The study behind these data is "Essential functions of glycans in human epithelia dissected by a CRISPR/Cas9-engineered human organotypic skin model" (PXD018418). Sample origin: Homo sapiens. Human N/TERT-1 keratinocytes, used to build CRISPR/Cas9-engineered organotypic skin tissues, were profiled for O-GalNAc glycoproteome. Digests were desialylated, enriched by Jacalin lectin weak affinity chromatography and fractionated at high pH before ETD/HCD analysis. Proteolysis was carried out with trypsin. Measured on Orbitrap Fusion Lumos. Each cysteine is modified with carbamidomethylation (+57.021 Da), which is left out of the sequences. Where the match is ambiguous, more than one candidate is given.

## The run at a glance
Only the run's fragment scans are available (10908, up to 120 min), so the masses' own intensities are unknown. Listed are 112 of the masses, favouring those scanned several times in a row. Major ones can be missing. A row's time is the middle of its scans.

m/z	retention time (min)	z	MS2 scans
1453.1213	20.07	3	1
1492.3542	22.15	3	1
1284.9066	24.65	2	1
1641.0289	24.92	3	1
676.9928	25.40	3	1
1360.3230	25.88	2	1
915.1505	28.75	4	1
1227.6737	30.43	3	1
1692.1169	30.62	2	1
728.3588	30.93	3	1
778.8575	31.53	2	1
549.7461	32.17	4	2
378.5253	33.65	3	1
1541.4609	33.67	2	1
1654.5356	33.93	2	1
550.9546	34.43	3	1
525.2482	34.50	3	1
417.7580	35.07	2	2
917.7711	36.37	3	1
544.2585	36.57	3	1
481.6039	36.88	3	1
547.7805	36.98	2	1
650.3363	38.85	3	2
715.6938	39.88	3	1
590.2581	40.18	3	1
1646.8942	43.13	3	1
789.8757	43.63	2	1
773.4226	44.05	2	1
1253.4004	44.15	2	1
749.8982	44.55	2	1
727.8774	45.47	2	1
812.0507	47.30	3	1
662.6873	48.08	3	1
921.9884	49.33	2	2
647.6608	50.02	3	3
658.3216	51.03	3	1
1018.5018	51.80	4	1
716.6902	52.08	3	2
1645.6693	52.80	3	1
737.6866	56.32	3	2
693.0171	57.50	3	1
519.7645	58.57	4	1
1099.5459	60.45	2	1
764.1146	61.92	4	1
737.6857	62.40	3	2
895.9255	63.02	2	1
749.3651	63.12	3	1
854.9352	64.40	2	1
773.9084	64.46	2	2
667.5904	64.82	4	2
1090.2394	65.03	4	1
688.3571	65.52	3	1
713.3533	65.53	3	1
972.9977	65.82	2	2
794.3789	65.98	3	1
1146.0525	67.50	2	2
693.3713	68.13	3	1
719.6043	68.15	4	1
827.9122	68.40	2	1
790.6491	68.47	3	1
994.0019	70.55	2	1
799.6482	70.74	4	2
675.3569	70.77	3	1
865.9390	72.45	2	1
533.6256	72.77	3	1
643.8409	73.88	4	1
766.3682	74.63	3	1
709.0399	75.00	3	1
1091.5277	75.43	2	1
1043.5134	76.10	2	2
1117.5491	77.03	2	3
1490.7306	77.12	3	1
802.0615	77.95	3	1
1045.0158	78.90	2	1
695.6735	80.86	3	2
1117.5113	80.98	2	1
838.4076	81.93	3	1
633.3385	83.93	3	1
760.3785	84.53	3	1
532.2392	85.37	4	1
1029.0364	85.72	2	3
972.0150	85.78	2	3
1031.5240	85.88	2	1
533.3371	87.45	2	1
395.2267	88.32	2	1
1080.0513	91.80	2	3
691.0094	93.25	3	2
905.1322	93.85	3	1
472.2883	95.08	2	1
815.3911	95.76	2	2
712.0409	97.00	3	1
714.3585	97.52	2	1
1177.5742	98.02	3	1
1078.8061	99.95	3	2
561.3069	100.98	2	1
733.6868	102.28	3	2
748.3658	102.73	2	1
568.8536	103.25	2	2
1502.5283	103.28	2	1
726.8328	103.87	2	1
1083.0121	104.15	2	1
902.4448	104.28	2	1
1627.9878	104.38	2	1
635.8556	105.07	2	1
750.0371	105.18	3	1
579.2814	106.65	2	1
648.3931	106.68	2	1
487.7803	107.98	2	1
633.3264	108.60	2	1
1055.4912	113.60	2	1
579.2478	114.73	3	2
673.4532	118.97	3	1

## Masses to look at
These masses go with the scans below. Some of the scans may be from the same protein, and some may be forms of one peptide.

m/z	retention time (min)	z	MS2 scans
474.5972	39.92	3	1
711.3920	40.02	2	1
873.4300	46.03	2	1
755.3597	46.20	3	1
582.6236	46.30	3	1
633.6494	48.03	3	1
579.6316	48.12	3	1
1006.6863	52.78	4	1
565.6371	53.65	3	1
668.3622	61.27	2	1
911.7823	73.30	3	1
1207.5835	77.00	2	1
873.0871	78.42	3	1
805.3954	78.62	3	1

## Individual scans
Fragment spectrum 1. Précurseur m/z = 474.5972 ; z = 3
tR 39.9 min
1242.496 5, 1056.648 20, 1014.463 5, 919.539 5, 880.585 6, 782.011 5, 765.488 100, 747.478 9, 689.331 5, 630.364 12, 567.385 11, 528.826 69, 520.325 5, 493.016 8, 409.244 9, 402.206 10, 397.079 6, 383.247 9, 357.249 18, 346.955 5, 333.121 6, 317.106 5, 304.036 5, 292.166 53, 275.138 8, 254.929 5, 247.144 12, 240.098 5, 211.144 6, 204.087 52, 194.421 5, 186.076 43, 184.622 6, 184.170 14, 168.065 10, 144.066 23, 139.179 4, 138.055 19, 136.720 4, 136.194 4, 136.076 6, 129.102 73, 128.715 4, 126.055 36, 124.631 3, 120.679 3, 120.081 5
Putative peptide: unidentified

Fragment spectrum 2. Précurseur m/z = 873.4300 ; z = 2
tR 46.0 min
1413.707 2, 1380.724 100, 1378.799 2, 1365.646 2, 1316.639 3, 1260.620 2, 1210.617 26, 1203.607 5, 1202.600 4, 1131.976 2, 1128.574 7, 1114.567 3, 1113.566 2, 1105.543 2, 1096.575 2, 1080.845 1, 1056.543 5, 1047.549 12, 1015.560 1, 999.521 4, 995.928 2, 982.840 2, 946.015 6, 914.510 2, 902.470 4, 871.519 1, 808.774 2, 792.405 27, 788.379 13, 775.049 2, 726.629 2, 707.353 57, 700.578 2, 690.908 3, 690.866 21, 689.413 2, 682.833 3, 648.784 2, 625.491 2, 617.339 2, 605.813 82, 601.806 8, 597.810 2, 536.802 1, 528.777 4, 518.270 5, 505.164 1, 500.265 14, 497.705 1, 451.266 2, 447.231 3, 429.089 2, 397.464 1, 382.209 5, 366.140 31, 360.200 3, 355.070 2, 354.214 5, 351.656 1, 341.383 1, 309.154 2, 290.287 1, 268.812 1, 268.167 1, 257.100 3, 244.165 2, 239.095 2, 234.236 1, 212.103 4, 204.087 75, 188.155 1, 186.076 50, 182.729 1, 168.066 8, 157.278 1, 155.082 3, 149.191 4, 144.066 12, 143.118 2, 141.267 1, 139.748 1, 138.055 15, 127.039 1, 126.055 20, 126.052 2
Putative peptide: GLPGGPPSTVASGAGR plus O-linked sugar of composition HexNAc1Hex1 (+365.132 Da), site not determined
Probability correct: 0.90
Could also be: n/a
Fragment assignments: 1380.724 -> Y0; 605.813 -> y14(2+); 204.087 -> ox HexNAc; 186.076 -> ox HexNAc-H2O; 366.140 -> ox HexHexNAc; 792.405 -> Y1(2+); 1210.617 -> y14; 690.866 -> Y0(2+); 138.055 -> ox HexNAc fragment; 500.265 -> y11(2+); 144.066 -> ox HexNAc fragment; 168.066 -> ox HexNAc-2H2O; 354.214 -> a5; 382.209 -> b5; 518.270 -> y6; 1056.543 -> y12; 999.521 -> y11; 528.777 -> y12(2+); 212.103 -> internal PGG; 902.470 -> y10; 447.231 -> y5; 1114.567 -> y13 M+1; 155.082 -> internal PG; 360.200 -> y4; 143.118 -> a2; 1113.566 -> y13; 617.339 -> y7; 309.154 -> internal PGGP; 268.167 -> b3

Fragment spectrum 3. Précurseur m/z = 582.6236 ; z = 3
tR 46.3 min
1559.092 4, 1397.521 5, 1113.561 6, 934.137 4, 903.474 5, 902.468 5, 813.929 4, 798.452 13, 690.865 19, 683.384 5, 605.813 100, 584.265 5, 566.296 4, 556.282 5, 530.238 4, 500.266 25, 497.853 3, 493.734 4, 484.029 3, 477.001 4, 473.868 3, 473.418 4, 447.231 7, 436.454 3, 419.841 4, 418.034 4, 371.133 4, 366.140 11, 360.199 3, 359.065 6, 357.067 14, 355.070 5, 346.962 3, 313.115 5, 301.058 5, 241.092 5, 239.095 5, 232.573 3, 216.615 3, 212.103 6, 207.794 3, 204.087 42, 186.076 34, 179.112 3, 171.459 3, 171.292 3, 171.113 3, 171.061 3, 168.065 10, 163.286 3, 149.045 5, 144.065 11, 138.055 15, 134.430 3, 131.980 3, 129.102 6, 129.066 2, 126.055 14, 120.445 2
Putative peptide: GLPGGPPSTVASGAGR, carrying O-linked sugar of composition HexNAc1Hex1 (+365.132 Da) at an undetermined site
Probability correct: 0.90
Could also be: n/a
Fragment assignments: 605.813 -> y14(2+); 204.087 -> ox HexNAc; 186.076 -> ox HexNAc-H2O; 500.266 -> y11(2+); 690.865 -> Y0(2+); 138.055 -> ox HexNAc fragment; 366.140 -> ox HexHexNAc; 144.065 -> ox HexNAc fragment; 168.065 -> ox HexNAc-2H2O; 447.231 -> y5; 212.103 -> internal PGG; 1113.561 -> y13; 903.474 -> y10 M+1; 902.468 -> y10; 171.113 -> b2; 360.199 -> y4; 129.066 -> internal GA

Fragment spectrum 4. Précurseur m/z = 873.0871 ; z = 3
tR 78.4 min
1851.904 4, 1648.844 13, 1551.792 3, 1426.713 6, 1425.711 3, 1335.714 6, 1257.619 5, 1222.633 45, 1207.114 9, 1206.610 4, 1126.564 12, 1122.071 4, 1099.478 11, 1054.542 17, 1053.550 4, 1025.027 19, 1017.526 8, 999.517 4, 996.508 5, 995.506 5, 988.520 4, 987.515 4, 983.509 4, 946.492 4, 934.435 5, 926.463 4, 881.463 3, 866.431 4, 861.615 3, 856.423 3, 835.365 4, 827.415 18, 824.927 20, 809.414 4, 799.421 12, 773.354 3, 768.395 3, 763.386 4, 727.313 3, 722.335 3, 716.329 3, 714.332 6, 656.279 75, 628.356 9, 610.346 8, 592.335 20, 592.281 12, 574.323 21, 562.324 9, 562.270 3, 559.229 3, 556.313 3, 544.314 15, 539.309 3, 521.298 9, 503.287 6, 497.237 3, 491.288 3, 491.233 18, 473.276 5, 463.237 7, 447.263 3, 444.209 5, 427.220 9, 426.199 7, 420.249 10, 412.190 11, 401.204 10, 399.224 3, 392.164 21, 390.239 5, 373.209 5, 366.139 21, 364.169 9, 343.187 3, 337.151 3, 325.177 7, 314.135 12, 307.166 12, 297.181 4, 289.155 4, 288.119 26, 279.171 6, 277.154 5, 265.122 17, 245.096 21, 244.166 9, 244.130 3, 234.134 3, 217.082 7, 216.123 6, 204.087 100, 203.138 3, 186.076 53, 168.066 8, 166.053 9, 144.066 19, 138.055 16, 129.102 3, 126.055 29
Putative peptide: SEALPTDLPAPSAPDLTEPK and O-linked sugar of composition HexNAc2Hex1 (+568.212 Da), position not fixed by the fragments
Probability correct: 0.90
Could also be: n/a
Fragment assignments: 204.087 -> ox HexNAc; 186.076 -> ox HexNAc-H2O; 1222.633 -> y12; 288.119 -> b3; 366.139 -> ox HexHexNAc; 824.927 -> y16(2+); 144.066 -> ox HexNAc fragment; 1025.027 -> Y0(2+); 827.415 -> b8; 1054.542 -> y10; 138.055 -> ox HexNAc fragment; 1648.844 -> y16; 314.135 -> internal PTD; 799.421 -> y7; 1126.564 -> Y1(2+); 401.204 -> b4; 244.166 -> y2; 427.220 -> y8-NH3(2+); 168.066 -> ox HexNAc-2H2O; 217.082 -> b2; 1335.714 -> y13; 714.332 -> b7; 996.508 -> b10 M+1; 995.506 -> b10; 373.209 -> y3; 1551.792 -> y15; 881.463 -> y17(2+); 129.102 -> y1-H2O

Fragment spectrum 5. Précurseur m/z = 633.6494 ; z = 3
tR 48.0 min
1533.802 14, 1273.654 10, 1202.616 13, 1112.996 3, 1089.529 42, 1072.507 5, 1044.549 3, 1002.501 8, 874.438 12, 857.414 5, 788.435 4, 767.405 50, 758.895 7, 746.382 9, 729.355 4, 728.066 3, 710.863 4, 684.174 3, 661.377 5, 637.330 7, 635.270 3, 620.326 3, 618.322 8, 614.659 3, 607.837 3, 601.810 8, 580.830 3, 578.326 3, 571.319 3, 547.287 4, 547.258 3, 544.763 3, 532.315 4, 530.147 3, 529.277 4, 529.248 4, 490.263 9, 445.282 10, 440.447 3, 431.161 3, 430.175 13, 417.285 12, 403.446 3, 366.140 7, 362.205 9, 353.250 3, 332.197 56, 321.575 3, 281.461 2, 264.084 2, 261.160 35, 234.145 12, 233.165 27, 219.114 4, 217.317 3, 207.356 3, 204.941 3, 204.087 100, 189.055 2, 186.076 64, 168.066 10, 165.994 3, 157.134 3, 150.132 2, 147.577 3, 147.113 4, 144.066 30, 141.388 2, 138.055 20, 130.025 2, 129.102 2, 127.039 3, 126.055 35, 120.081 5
Putative peptide: IFAISQQQQQQSK + O-linked sugar of composition HexNAc1Hex1 (+365.132 Da) (site open)
Probability correct: 0.90
Could also be: n/a
Fragment assignments: 204.087 -> ox HexNAc; 186.076 -> ox HexNAc-H2O; 332.197 -> b3; 767.405 -> Y0(2+); 1089.529 -> y9; 261.160 -> b2; 144.066 -> ox HexNAc fragment; 233.165 -> a2; 138.055 -> ox HexNAc fragment; 1533.802 -> Y0; 1202.616 -> y10; 417.285 -> a4; 874.438 -> y7; 234.145 -> y2; 168.066 -> ox HexNAc-2H2O; 1273.654 -> y11; 445.282 -> b4; 490.263 -> y4; 746.382 -> y6; 362.205 -> y3; 618.322 -> y5; 1002.501 -> y8; 601.810 -> y10(2+); 637.330 -> y11(2+); 366.140 -> ox HexHexNAc; 120.081 -> immonium F; 857.414 -> y7-NH3; 1072.507 -> y9-NH3; 532.315 -> b5; 729.355 -> y6-NH3; 788.435 -> b7; 219.114 -> internal FA; 147.113 -> y1; 710.863 -> y12(2+); 1044.549 -> b9; 129.102 -> y1-H2O

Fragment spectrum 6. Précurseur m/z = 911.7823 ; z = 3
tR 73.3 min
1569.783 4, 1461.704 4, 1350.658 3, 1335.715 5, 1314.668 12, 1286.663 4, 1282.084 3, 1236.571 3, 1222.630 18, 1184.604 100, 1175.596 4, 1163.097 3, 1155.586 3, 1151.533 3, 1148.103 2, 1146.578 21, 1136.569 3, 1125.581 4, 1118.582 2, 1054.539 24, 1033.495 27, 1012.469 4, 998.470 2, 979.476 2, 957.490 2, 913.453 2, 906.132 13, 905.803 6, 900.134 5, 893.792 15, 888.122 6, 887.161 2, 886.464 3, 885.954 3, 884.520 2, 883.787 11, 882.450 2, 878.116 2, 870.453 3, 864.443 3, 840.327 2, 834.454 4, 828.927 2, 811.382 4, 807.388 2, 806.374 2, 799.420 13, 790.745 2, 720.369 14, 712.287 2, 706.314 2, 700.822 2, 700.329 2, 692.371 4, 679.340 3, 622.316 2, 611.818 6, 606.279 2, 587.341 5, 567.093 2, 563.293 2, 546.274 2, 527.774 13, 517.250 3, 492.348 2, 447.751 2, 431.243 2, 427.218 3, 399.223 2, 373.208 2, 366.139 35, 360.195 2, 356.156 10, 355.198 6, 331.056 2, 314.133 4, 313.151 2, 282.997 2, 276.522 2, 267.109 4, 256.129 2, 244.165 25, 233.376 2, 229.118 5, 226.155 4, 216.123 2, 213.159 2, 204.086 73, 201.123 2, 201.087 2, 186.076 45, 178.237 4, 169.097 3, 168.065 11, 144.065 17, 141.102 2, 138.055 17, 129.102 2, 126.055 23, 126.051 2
Putative peptide: YRSEALPTDLPAPSAPDLTEPK, carrying O-linked sugar of composition HexNAc1Hex1 (+365.132 Da) at an undetermined site
Probability correct: 0.90
Could also be: n/a
Fragment assignments: 1184.604 -> Y0(2+); 204.086 -> ox HexNAc; 186.076 -> ox HexNAc-H2O; 366.139 -> ox HexHexNAc; 1033.495 -> b9; 244.165 -> y2; 1054.539 -> y10; 1146.578 -> b10; 1222.630 -> y12; 144.065 -> ox HexNAc fragment; 138.055 -> ox HexNAc fragment; 720.369 -> b6; 527.774 -> y10(2+); 799.420 -> y7; 1314.668 -> b12; 168.065 -> ox HexNAc-2H2O; 611.818 -> y12(2+); 355.198 -> y3-H2O; 1335.715 -> y13; 587.341 -> y5; 229.118 -> y4-NH3(2+); 226.155 -> y2-H2O; 314.133 -> internal PTD; 1569.783 -> b15; 1125.581 -> y11; 692.371 -> a6; 870.453 -> y8; 427.218 -> y8-NH3(2+); 169.097 -> internal PA; 517.250 -> b9(2+); 256.129 -> internal APS; 1118.582 -> a10; 622.316 -> b11(2+); 957.490 -> y9; 563.293 -> y11(2+); 373.208 -> y3; 129.102 -> y1-H2O; 201.087 -> internal EA; 141.102 -> internal PA-CO

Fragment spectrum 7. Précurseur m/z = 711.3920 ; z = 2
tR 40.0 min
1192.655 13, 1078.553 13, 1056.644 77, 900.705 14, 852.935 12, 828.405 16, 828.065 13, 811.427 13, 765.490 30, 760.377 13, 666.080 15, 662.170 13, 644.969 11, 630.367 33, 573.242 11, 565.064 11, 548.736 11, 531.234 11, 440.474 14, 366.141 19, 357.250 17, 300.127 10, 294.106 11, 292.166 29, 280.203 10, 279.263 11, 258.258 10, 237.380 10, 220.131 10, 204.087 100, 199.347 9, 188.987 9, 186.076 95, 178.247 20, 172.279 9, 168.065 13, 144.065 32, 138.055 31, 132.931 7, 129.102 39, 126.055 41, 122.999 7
Putative peptide: not identified

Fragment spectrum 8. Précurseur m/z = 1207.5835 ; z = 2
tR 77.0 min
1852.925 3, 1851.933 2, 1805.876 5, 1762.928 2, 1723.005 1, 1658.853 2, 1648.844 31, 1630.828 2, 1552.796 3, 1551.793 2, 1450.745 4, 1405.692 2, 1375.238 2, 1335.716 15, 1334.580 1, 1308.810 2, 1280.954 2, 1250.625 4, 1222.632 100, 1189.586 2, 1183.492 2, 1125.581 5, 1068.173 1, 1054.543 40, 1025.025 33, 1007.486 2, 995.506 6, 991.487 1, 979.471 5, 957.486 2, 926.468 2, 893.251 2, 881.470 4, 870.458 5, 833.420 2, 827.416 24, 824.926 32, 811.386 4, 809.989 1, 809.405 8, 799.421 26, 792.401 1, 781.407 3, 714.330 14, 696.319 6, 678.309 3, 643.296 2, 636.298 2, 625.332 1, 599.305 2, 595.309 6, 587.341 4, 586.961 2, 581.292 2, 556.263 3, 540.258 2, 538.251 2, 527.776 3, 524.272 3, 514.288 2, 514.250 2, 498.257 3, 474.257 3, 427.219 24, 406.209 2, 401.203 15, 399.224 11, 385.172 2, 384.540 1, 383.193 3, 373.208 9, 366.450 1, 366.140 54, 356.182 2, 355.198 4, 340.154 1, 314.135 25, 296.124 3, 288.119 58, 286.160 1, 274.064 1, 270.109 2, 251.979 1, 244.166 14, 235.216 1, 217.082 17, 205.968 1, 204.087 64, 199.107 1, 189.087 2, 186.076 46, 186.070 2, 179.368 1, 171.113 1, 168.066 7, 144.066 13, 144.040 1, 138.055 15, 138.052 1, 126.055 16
Putative peptide: SEALPTDLPAPSAPDLTEPK, carrying O-linked sugar of composition HexNAc1Hex1 (+365.132 Da) at an undetermined site
Probability correct: 0.90
Could also be: n/a
Fragment assignments: 1222.632 -> y12; 204.087 -> ox HexNAc; 288.119 -> b3; 366.140 -> ox HexHexNAc; 186.076 -> ox HexNAc-H2O; 1054.543 -> y10; 1025.025 -> Y0(2+); 824.926 -> y16(2+); 1648.844 -> y16; 799.421 -> y7; 314.135 -> internal PTD; 427.219 -> internal LPTD; 827.416 -> b8; 217.082 -> b2; 401.203 -> b4; 138.055 -> ox HexNAc fragment; 1335.716 -> y13; 714.330 -> b7; 244.166 -> y2; 144.066 -> ox HexNAc fragment; 373.208 -> y3; 809.405 -> b8-H2O; 168.066 -> ox HexNAc-2H2O; 696.319 -> b7-H2O; 995.506 -> b10; 595.309 -> internal PTDLPA; 1125.581 -> y11; 870.458 -> y8; 1805.876 -> b18; 587.341 -> y5; 355.198 -> y3-H2O; 1450.745 -> y14; 1250.625 -> b13; 881.470 -> y17(2+); 474.257 -> y4; 498.257 -> b5; 524.272 -> internal PTDLP; 527.776 -> y10(2+); 556.263 -> internal PDLTE; 383.193 -> b4-H2O; 1552.796 -> y15 M+1; 781.407 -> y7-H2O; 296.124 -> internal PTD-H2O; 270.109 -> b3-H2O; 1551.793 -> y15; 189.087 -> a2; 1630.828 -> y16-H2O; 599.305 -> b6; 957.486 -> y9; 356.182 -> y3-NH3; 581.292 -> b6-H2O; 199.107 -> internal PT; 171.113 -> internal PT-CO

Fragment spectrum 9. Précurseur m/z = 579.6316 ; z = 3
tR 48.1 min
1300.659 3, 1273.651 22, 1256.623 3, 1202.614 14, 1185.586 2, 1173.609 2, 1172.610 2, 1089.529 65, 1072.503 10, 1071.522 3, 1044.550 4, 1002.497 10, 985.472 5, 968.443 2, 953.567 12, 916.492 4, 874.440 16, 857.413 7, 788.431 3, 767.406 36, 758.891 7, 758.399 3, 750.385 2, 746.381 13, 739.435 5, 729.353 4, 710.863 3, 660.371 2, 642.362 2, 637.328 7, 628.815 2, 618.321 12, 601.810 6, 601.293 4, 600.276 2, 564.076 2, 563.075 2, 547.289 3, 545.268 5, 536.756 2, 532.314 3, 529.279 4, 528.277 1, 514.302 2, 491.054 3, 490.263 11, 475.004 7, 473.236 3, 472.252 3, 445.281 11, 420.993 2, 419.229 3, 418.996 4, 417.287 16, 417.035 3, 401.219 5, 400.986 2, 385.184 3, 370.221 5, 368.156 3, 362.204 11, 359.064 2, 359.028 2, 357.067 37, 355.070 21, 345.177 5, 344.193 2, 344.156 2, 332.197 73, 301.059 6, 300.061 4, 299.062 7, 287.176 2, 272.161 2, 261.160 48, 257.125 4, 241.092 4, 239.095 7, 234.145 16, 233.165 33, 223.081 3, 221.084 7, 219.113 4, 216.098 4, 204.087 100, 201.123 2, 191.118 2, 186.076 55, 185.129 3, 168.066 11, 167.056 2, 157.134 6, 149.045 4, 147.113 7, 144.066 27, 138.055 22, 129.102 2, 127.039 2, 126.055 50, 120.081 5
Putative peptide: IFAISQQQQQQSK and O-linked sugar of composition HexNAc1 (+203.079 Da), position not fixed by the fragments
Probability correct: 0.90
Could also be: n/a
Fragment assignments: 204.087 -> ox HexNAc; 332.197 -> b3; 1089.529 -> y9; 186.076 -> ox HexNAc-H2O; 261.160 -> b2; 767.406 -> Y0(2+); 233.165 -> a2; 144.066 -> ox HexNAc fragment; 138.055 -> ox HexNAc fragment; 1273.651 -> y11; 874.440 -> y7; 234.145 -> y2; 417.287 -> a4; 1202.614 -> y10; 746.381 -> y6; 618.321 -> y5; 490.263 -> y4; 362.204 -> y3; 445.281 -> b4; 168.066 -> ox HexNAc-2H2O; 1002.497 -> y8; 1072.503 -> y9-NH3; 147.113 -> y1; 637.328 -> y11(2+); 857.413 -> y7-NH3; 601.810 -> y10(2+); 157.134 -> internal AI-CO; 545.268 -> y9(2+); 345.177 -> y3-NH3; 985.472 -> y8-NH3; 120.081 -> immonium F; 601.293 -> y5-NH3; 729.353 -> y6-NH3; 1044.550 -> b9; 219.113 -> internal FA; 216.098 -> internal SQ; 257.125 -> internal QQ; 916.492 -> b8; 788.431 -> b7; 532.314 -> b5; 472.252 -> y4-H2O; 385.184 -> internal QQQ; 1256.623 -> y11-NH3; 473.236 -> y4-NH3; 185.129 -> internal AI; 419.229 -> internal FAIS; 1300.659 -> b11; 710.863 -> y12(2+); 1071.522 -> y9-H2O; 514.302 -> b5-H2O; 628.815 -> y11-NH3(2+); 129.102 -> y1-H2O; 536.756 -> y9-NH3(2+); 660.371 -> b6; 344.156 -> internal SQQ; 1173.609 -> b10 M+1; 1185.586 -> y10-NH3; 344.193 -> y3-H2O; 272.161 -> internal AIS; 1172.610 -> b10; 642.362 -> b6-H2O; 201.123 -> internal IS; 191.118 -> internal FA-CO

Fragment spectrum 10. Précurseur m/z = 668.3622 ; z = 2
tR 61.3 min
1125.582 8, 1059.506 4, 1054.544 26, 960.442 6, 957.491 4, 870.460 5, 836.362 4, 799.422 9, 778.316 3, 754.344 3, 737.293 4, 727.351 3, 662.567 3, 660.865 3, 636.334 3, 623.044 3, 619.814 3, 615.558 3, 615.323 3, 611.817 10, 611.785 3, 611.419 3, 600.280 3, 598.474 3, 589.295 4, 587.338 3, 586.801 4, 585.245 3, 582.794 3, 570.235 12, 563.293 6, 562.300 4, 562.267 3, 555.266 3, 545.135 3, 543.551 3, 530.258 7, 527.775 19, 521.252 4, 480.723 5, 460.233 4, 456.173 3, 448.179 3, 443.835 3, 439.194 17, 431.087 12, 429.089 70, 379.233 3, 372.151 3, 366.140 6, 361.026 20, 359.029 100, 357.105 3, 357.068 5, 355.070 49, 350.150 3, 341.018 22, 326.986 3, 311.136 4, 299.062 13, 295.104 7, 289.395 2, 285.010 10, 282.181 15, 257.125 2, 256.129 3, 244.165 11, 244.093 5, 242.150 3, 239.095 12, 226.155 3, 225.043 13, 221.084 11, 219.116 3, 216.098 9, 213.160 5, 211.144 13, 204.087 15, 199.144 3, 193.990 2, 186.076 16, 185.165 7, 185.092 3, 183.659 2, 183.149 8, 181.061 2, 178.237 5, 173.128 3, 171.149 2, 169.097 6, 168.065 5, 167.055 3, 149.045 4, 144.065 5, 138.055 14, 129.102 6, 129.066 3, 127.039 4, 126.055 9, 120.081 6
Putative peptide: LPAPSAPDLTEPK
Probability correct: 0.99
Could also be: n/a
Fragment assignments: 1054.544 -> y10; 527.775 -> y10(2+); 282.181 -> b3; 211.144 -> b2; 244.165 -> y2; 611.817 -> y12(2+); 799.422 -> y7; 183.149 -> a2; 1125.582 -> y11; 129.102 -> y1-H2O; 563.293 -> y11(2+); 870.460 -> y8; 957.491 -> y9; 587.338 -> y5; 379.233 -> b4; 226.155 -> y2-H2O

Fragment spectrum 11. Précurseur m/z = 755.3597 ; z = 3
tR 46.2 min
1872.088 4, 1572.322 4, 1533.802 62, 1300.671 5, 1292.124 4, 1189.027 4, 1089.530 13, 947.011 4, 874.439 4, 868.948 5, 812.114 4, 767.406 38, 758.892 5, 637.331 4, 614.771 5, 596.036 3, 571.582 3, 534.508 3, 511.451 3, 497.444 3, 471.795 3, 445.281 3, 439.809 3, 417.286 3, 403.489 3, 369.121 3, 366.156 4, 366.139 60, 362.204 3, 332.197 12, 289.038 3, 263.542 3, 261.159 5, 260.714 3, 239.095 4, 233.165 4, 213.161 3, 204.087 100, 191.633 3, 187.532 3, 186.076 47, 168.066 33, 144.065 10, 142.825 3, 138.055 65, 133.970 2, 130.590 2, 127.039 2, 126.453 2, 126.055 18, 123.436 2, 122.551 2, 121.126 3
Putative peptide: IFAISQQQQQQSK with O-linked sugar of composition HexNAc2Hex2 (+730.264 Da) (unlocalised)
Probability correct: 0.90
Could also be: n/a
Fragment assignments: 204.087 -> ox HexNAc; 138.055 -> ox HexNAc fragment; 1533.802 -> Y0; 366.139 -> ox HexHexNAc; 186.076 -> ox HexNAc-H2O; 767.406 -> Y0(2+); 168.066 -> ox HexNAc-2H2O; 1089.530 -> y9; 332.197 -> b3; 144.065 -> ox HexNAc fragment; 868.948 -> Y1(2+); 1300.671 -> b11; 261.159 -> b2; 233.165 -> a2; 874.439 -> y7; 637.331 -> y11(2+); 417.286 -> a4; 445.281 -> b4; 362.204 -> y3

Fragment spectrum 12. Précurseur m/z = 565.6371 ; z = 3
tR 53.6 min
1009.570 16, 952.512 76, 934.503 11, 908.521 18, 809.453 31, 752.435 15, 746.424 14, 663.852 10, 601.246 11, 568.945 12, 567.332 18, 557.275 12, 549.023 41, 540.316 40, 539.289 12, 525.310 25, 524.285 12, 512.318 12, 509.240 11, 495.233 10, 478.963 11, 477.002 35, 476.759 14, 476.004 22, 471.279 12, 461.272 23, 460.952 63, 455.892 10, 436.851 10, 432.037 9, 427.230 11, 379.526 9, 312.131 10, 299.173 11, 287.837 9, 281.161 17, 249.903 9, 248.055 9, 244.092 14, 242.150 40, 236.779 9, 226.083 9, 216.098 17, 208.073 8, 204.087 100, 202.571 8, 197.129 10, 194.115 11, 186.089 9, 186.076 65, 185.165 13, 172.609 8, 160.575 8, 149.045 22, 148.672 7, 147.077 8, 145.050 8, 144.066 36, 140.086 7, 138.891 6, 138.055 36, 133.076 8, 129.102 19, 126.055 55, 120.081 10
Putative peptide: not identified

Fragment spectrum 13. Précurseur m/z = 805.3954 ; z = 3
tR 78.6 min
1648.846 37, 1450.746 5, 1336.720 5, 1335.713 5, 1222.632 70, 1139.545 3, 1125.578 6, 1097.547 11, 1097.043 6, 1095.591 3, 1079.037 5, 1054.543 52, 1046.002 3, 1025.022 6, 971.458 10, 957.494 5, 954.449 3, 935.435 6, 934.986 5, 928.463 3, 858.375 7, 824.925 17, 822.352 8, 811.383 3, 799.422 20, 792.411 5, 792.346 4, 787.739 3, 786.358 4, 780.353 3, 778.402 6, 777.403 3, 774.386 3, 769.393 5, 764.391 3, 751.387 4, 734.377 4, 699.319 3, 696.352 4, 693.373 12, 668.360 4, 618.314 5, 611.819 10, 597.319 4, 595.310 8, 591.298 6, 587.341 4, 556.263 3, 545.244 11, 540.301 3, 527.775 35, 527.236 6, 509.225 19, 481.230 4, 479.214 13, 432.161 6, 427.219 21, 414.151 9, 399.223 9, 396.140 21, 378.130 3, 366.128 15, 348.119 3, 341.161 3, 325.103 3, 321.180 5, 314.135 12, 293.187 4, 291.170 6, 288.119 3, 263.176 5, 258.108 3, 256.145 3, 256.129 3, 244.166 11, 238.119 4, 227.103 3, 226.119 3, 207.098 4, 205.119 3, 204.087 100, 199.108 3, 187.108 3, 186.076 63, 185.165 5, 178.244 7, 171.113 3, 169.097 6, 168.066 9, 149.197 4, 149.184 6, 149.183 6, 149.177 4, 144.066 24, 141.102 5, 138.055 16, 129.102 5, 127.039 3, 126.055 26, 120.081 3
Putative peptide: SEALPTDLPAPSAPDLTEPK + O-linked sugar of composition HexNAc1Hex1 (+365.132 Da) (site open)
Probability correct: 0.90
Could also be: n/a
Fragment assignments: 204.087 -> ox HexNAc; 1222.632 -> y12; 186.076 -> ox HexNAc-H2O; 1054.543 -> y10; 1648.846 -> y16; 527.775 -> y10(2+); 144.066 -> ox HexNAc fragment; 427.219 -> y8-NH3(2+); 799.422 -> y7; 824.925 -> y16(2+); 138.055 -> ox HexNAc fragment; 314.135 -> internal PTD; 244.166 -> y2; 611.819 -> y12(2+); 168.066 -> ox HexNAc-2H2O; 595.310 -> internal PTDLPA; 1025.022 -> Y0(2+); 1125.578 -> y11; 169.097 -> internal PA; 1336.720 -> y13 M+1; 1335.713 -> y13; 957.494 -> y9; 129.102 -> y1-H2O; 141.102 -> internal PA-CO; 1450.746 -> y14; 587.341 -> y5; 668.360 -> y13(2+); 238.119 -> internal APS-H2O; 256.129 -> internal APS; 187.108 -> y3(2+); 288.119 -> b3; 199.108 -> internal PT; 227.103 -> internal EP; 171.113 -> internal PT-CO; 556.263 -> internal PDLTE

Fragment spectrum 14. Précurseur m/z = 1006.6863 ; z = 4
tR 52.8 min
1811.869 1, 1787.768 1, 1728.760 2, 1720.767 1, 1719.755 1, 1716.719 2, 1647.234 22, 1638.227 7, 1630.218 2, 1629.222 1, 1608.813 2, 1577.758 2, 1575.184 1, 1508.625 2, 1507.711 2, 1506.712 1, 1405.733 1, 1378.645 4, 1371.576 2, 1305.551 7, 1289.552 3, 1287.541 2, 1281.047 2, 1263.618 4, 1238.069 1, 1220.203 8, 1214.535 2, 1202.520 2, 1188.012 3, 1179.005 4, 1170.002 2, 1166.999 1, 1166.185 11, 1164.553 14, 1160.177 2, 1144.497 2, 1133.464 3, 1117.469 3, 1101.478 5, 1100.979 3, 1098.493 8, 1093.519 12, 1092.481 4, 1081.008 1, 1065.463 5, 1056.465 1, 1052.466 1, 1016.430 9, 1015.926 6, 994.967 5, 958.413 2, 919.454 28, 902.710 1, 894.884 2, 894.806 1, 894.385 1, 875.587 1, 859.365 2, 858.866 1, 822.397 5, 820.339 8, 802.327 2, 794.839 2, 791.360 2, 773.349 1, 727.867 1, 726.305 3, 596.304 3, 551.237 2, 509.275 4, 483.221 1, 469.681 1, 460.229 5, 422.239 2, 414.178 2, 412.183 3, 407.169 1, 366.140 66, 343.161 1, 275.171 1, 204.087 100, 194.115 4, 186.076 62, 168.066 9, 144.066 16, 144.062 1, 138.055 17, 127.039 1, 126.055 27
Putative peptide: EFHHGPDPTDTAPGEQAQDVASSPPESSFQK with O-linked sugar of composition HexNAc2Hex2 (+730.264 Da) (unlocalised)
Probability correct: 0.90
Could also be: n/a
Fragment assignments: 204.087 -> ox HexNAc; 366.140 -> ox HexHexNAc; 186.076 -> ox HexNAc-H2O; 919.454 -> y8; 1647.234 -> Y0(2+); 138.055 -> ox HexNAc fragment; 144.066 -> ox HexNAc fragment; 1164.553 -> y11; 1093.519 -> y10; 1166.185 -> Y1(3+); 168.066 -> ox HexNAc-2H2O; 1016.430 -> b19(2+) M+1; 1098.493 -> Y0(3+); 820.339 -> b7; 1305.551 -> b12; 1015.926 -> b19(2+); 460.229 -> y8(2+); 994.967 -> y19(2+); 1065.463 -> b20(2+); 822.397 -> y7; 1101.478 -> b21(2+) M+1; 1378.645 -> y13; 1263.618 -> y12; 1179.005 -> b23-H2O(2+); 509.275 -> y4; 1133.464 -> b10; 1100.979 -> b21(2+); 1188.012 -> b23(2+); 412.183 -> internal PGEQ; 596.304 -> y5; 551.237 -> b4; 894.884 -> b17(2+) M+1; 1507.711 -> y14 M+1; 958.413 -> b18(2+); 859.365 -> b16(2+) M+1; 1287.541 -> b12-H2O; 1144.497 -> b22(2+); 802.327 -> b7-H2O; 1577.758 -> y15; 422.239 -> y3; 414.178 -> b3; 794.839 -> b15(2+); 1716.719 -> b16; 1506.712 -> y14; 1081.008 -> y21(2+); 1056.465 -> b20-H2O(2+); 858.866 -> b16(2+); 275.171 -> y2; 894.385 -> b17(2+); 343.161 -> internal QDV; 483.221 -> internal PGEQA; 407.169 -> internal HGPD; 1787.768 -> b17

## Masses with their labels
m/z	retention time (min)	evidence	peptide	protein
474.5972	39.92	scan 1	unknown	-
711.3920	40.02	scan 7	unknown	-
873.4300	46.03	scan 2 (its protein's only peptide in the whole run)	GLPGGPPSTVASGAGR with O-linked sugar of composition HexNAc1Hex1 (+365.132 Da) (unlocalised)	STIMATE (rests on one peptide)
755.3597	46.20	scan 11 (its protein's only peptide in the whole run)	IFAISQQQQQQSK, carrying O-linked sugar of composition HexNAc2Hex2 (+730.264 Da) at an undetermined site	DSE (rests on one peptide)
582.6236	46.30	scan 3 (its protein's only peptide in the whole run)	GLPGGPPSTVASGAGR and O-linked sugar of composition HexNAc1Hex1 (+365.132 Da), position not fixed by the fragments	STIMATE (rests on one peptide)
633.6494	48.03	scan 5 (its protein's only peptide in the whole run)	IFAISQQQQQQSK with O-linked sugar of composition HexNAc1Hex1 (+365.132 Da); the site is not settled	DSE (rests on one peptide)
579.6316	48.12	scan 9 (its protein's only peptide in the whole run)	IFAISQQQQQQSK and O-linked sugar of composition HexNAc1 (+203.079 Da), position not fixed by the fragments	DSE (rests on one peptide)
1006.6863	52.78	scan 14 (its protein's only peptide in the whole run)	EFHHGPDPTDTAPGEQAQDVASSPPESSFQK and O-linked sugar of composition HexNAc2Hex2 (+730.264 Da), position not fixed by the fragments	ERP44 (rests on one peptide)
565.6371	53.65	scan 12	unknown	-
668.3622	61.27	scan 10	LPAPSAPDLTEPK	PRKCSH
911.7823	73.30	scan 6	YRSEALPTDLPAPSAPDLTEPK with O-linked sugar of composition HexNAc1Hex1 (+365.132 Da); the site is not settled	PRKCSH
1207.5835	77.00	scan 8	SEALPTDLPAPSAPDLTEPK + O-linked sugar of composition HexNAc1Hex1 (+365.132 Da) (site open)	PRKCSH
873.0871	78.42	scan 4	SEALPTDLPAPSAPDLTEPK plus O-linked sugar of composition HexNAc2Hex1 (+568.212 Da), site not determined	PRKCSH
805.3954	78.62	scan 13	SEALPTDLPAPSAPDLTEPK with O-linked sugar of composition HexNAc1Hex1 (+365.132 Da) (unlocalised)	PRKCSH

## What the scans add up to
- Scans 4, 6, 8, 10 and 13: 3 peptides of Glucosidase 2 subunit beta (PRKCSH, P14314). These scans cover residues 280-301 of its 528 residues.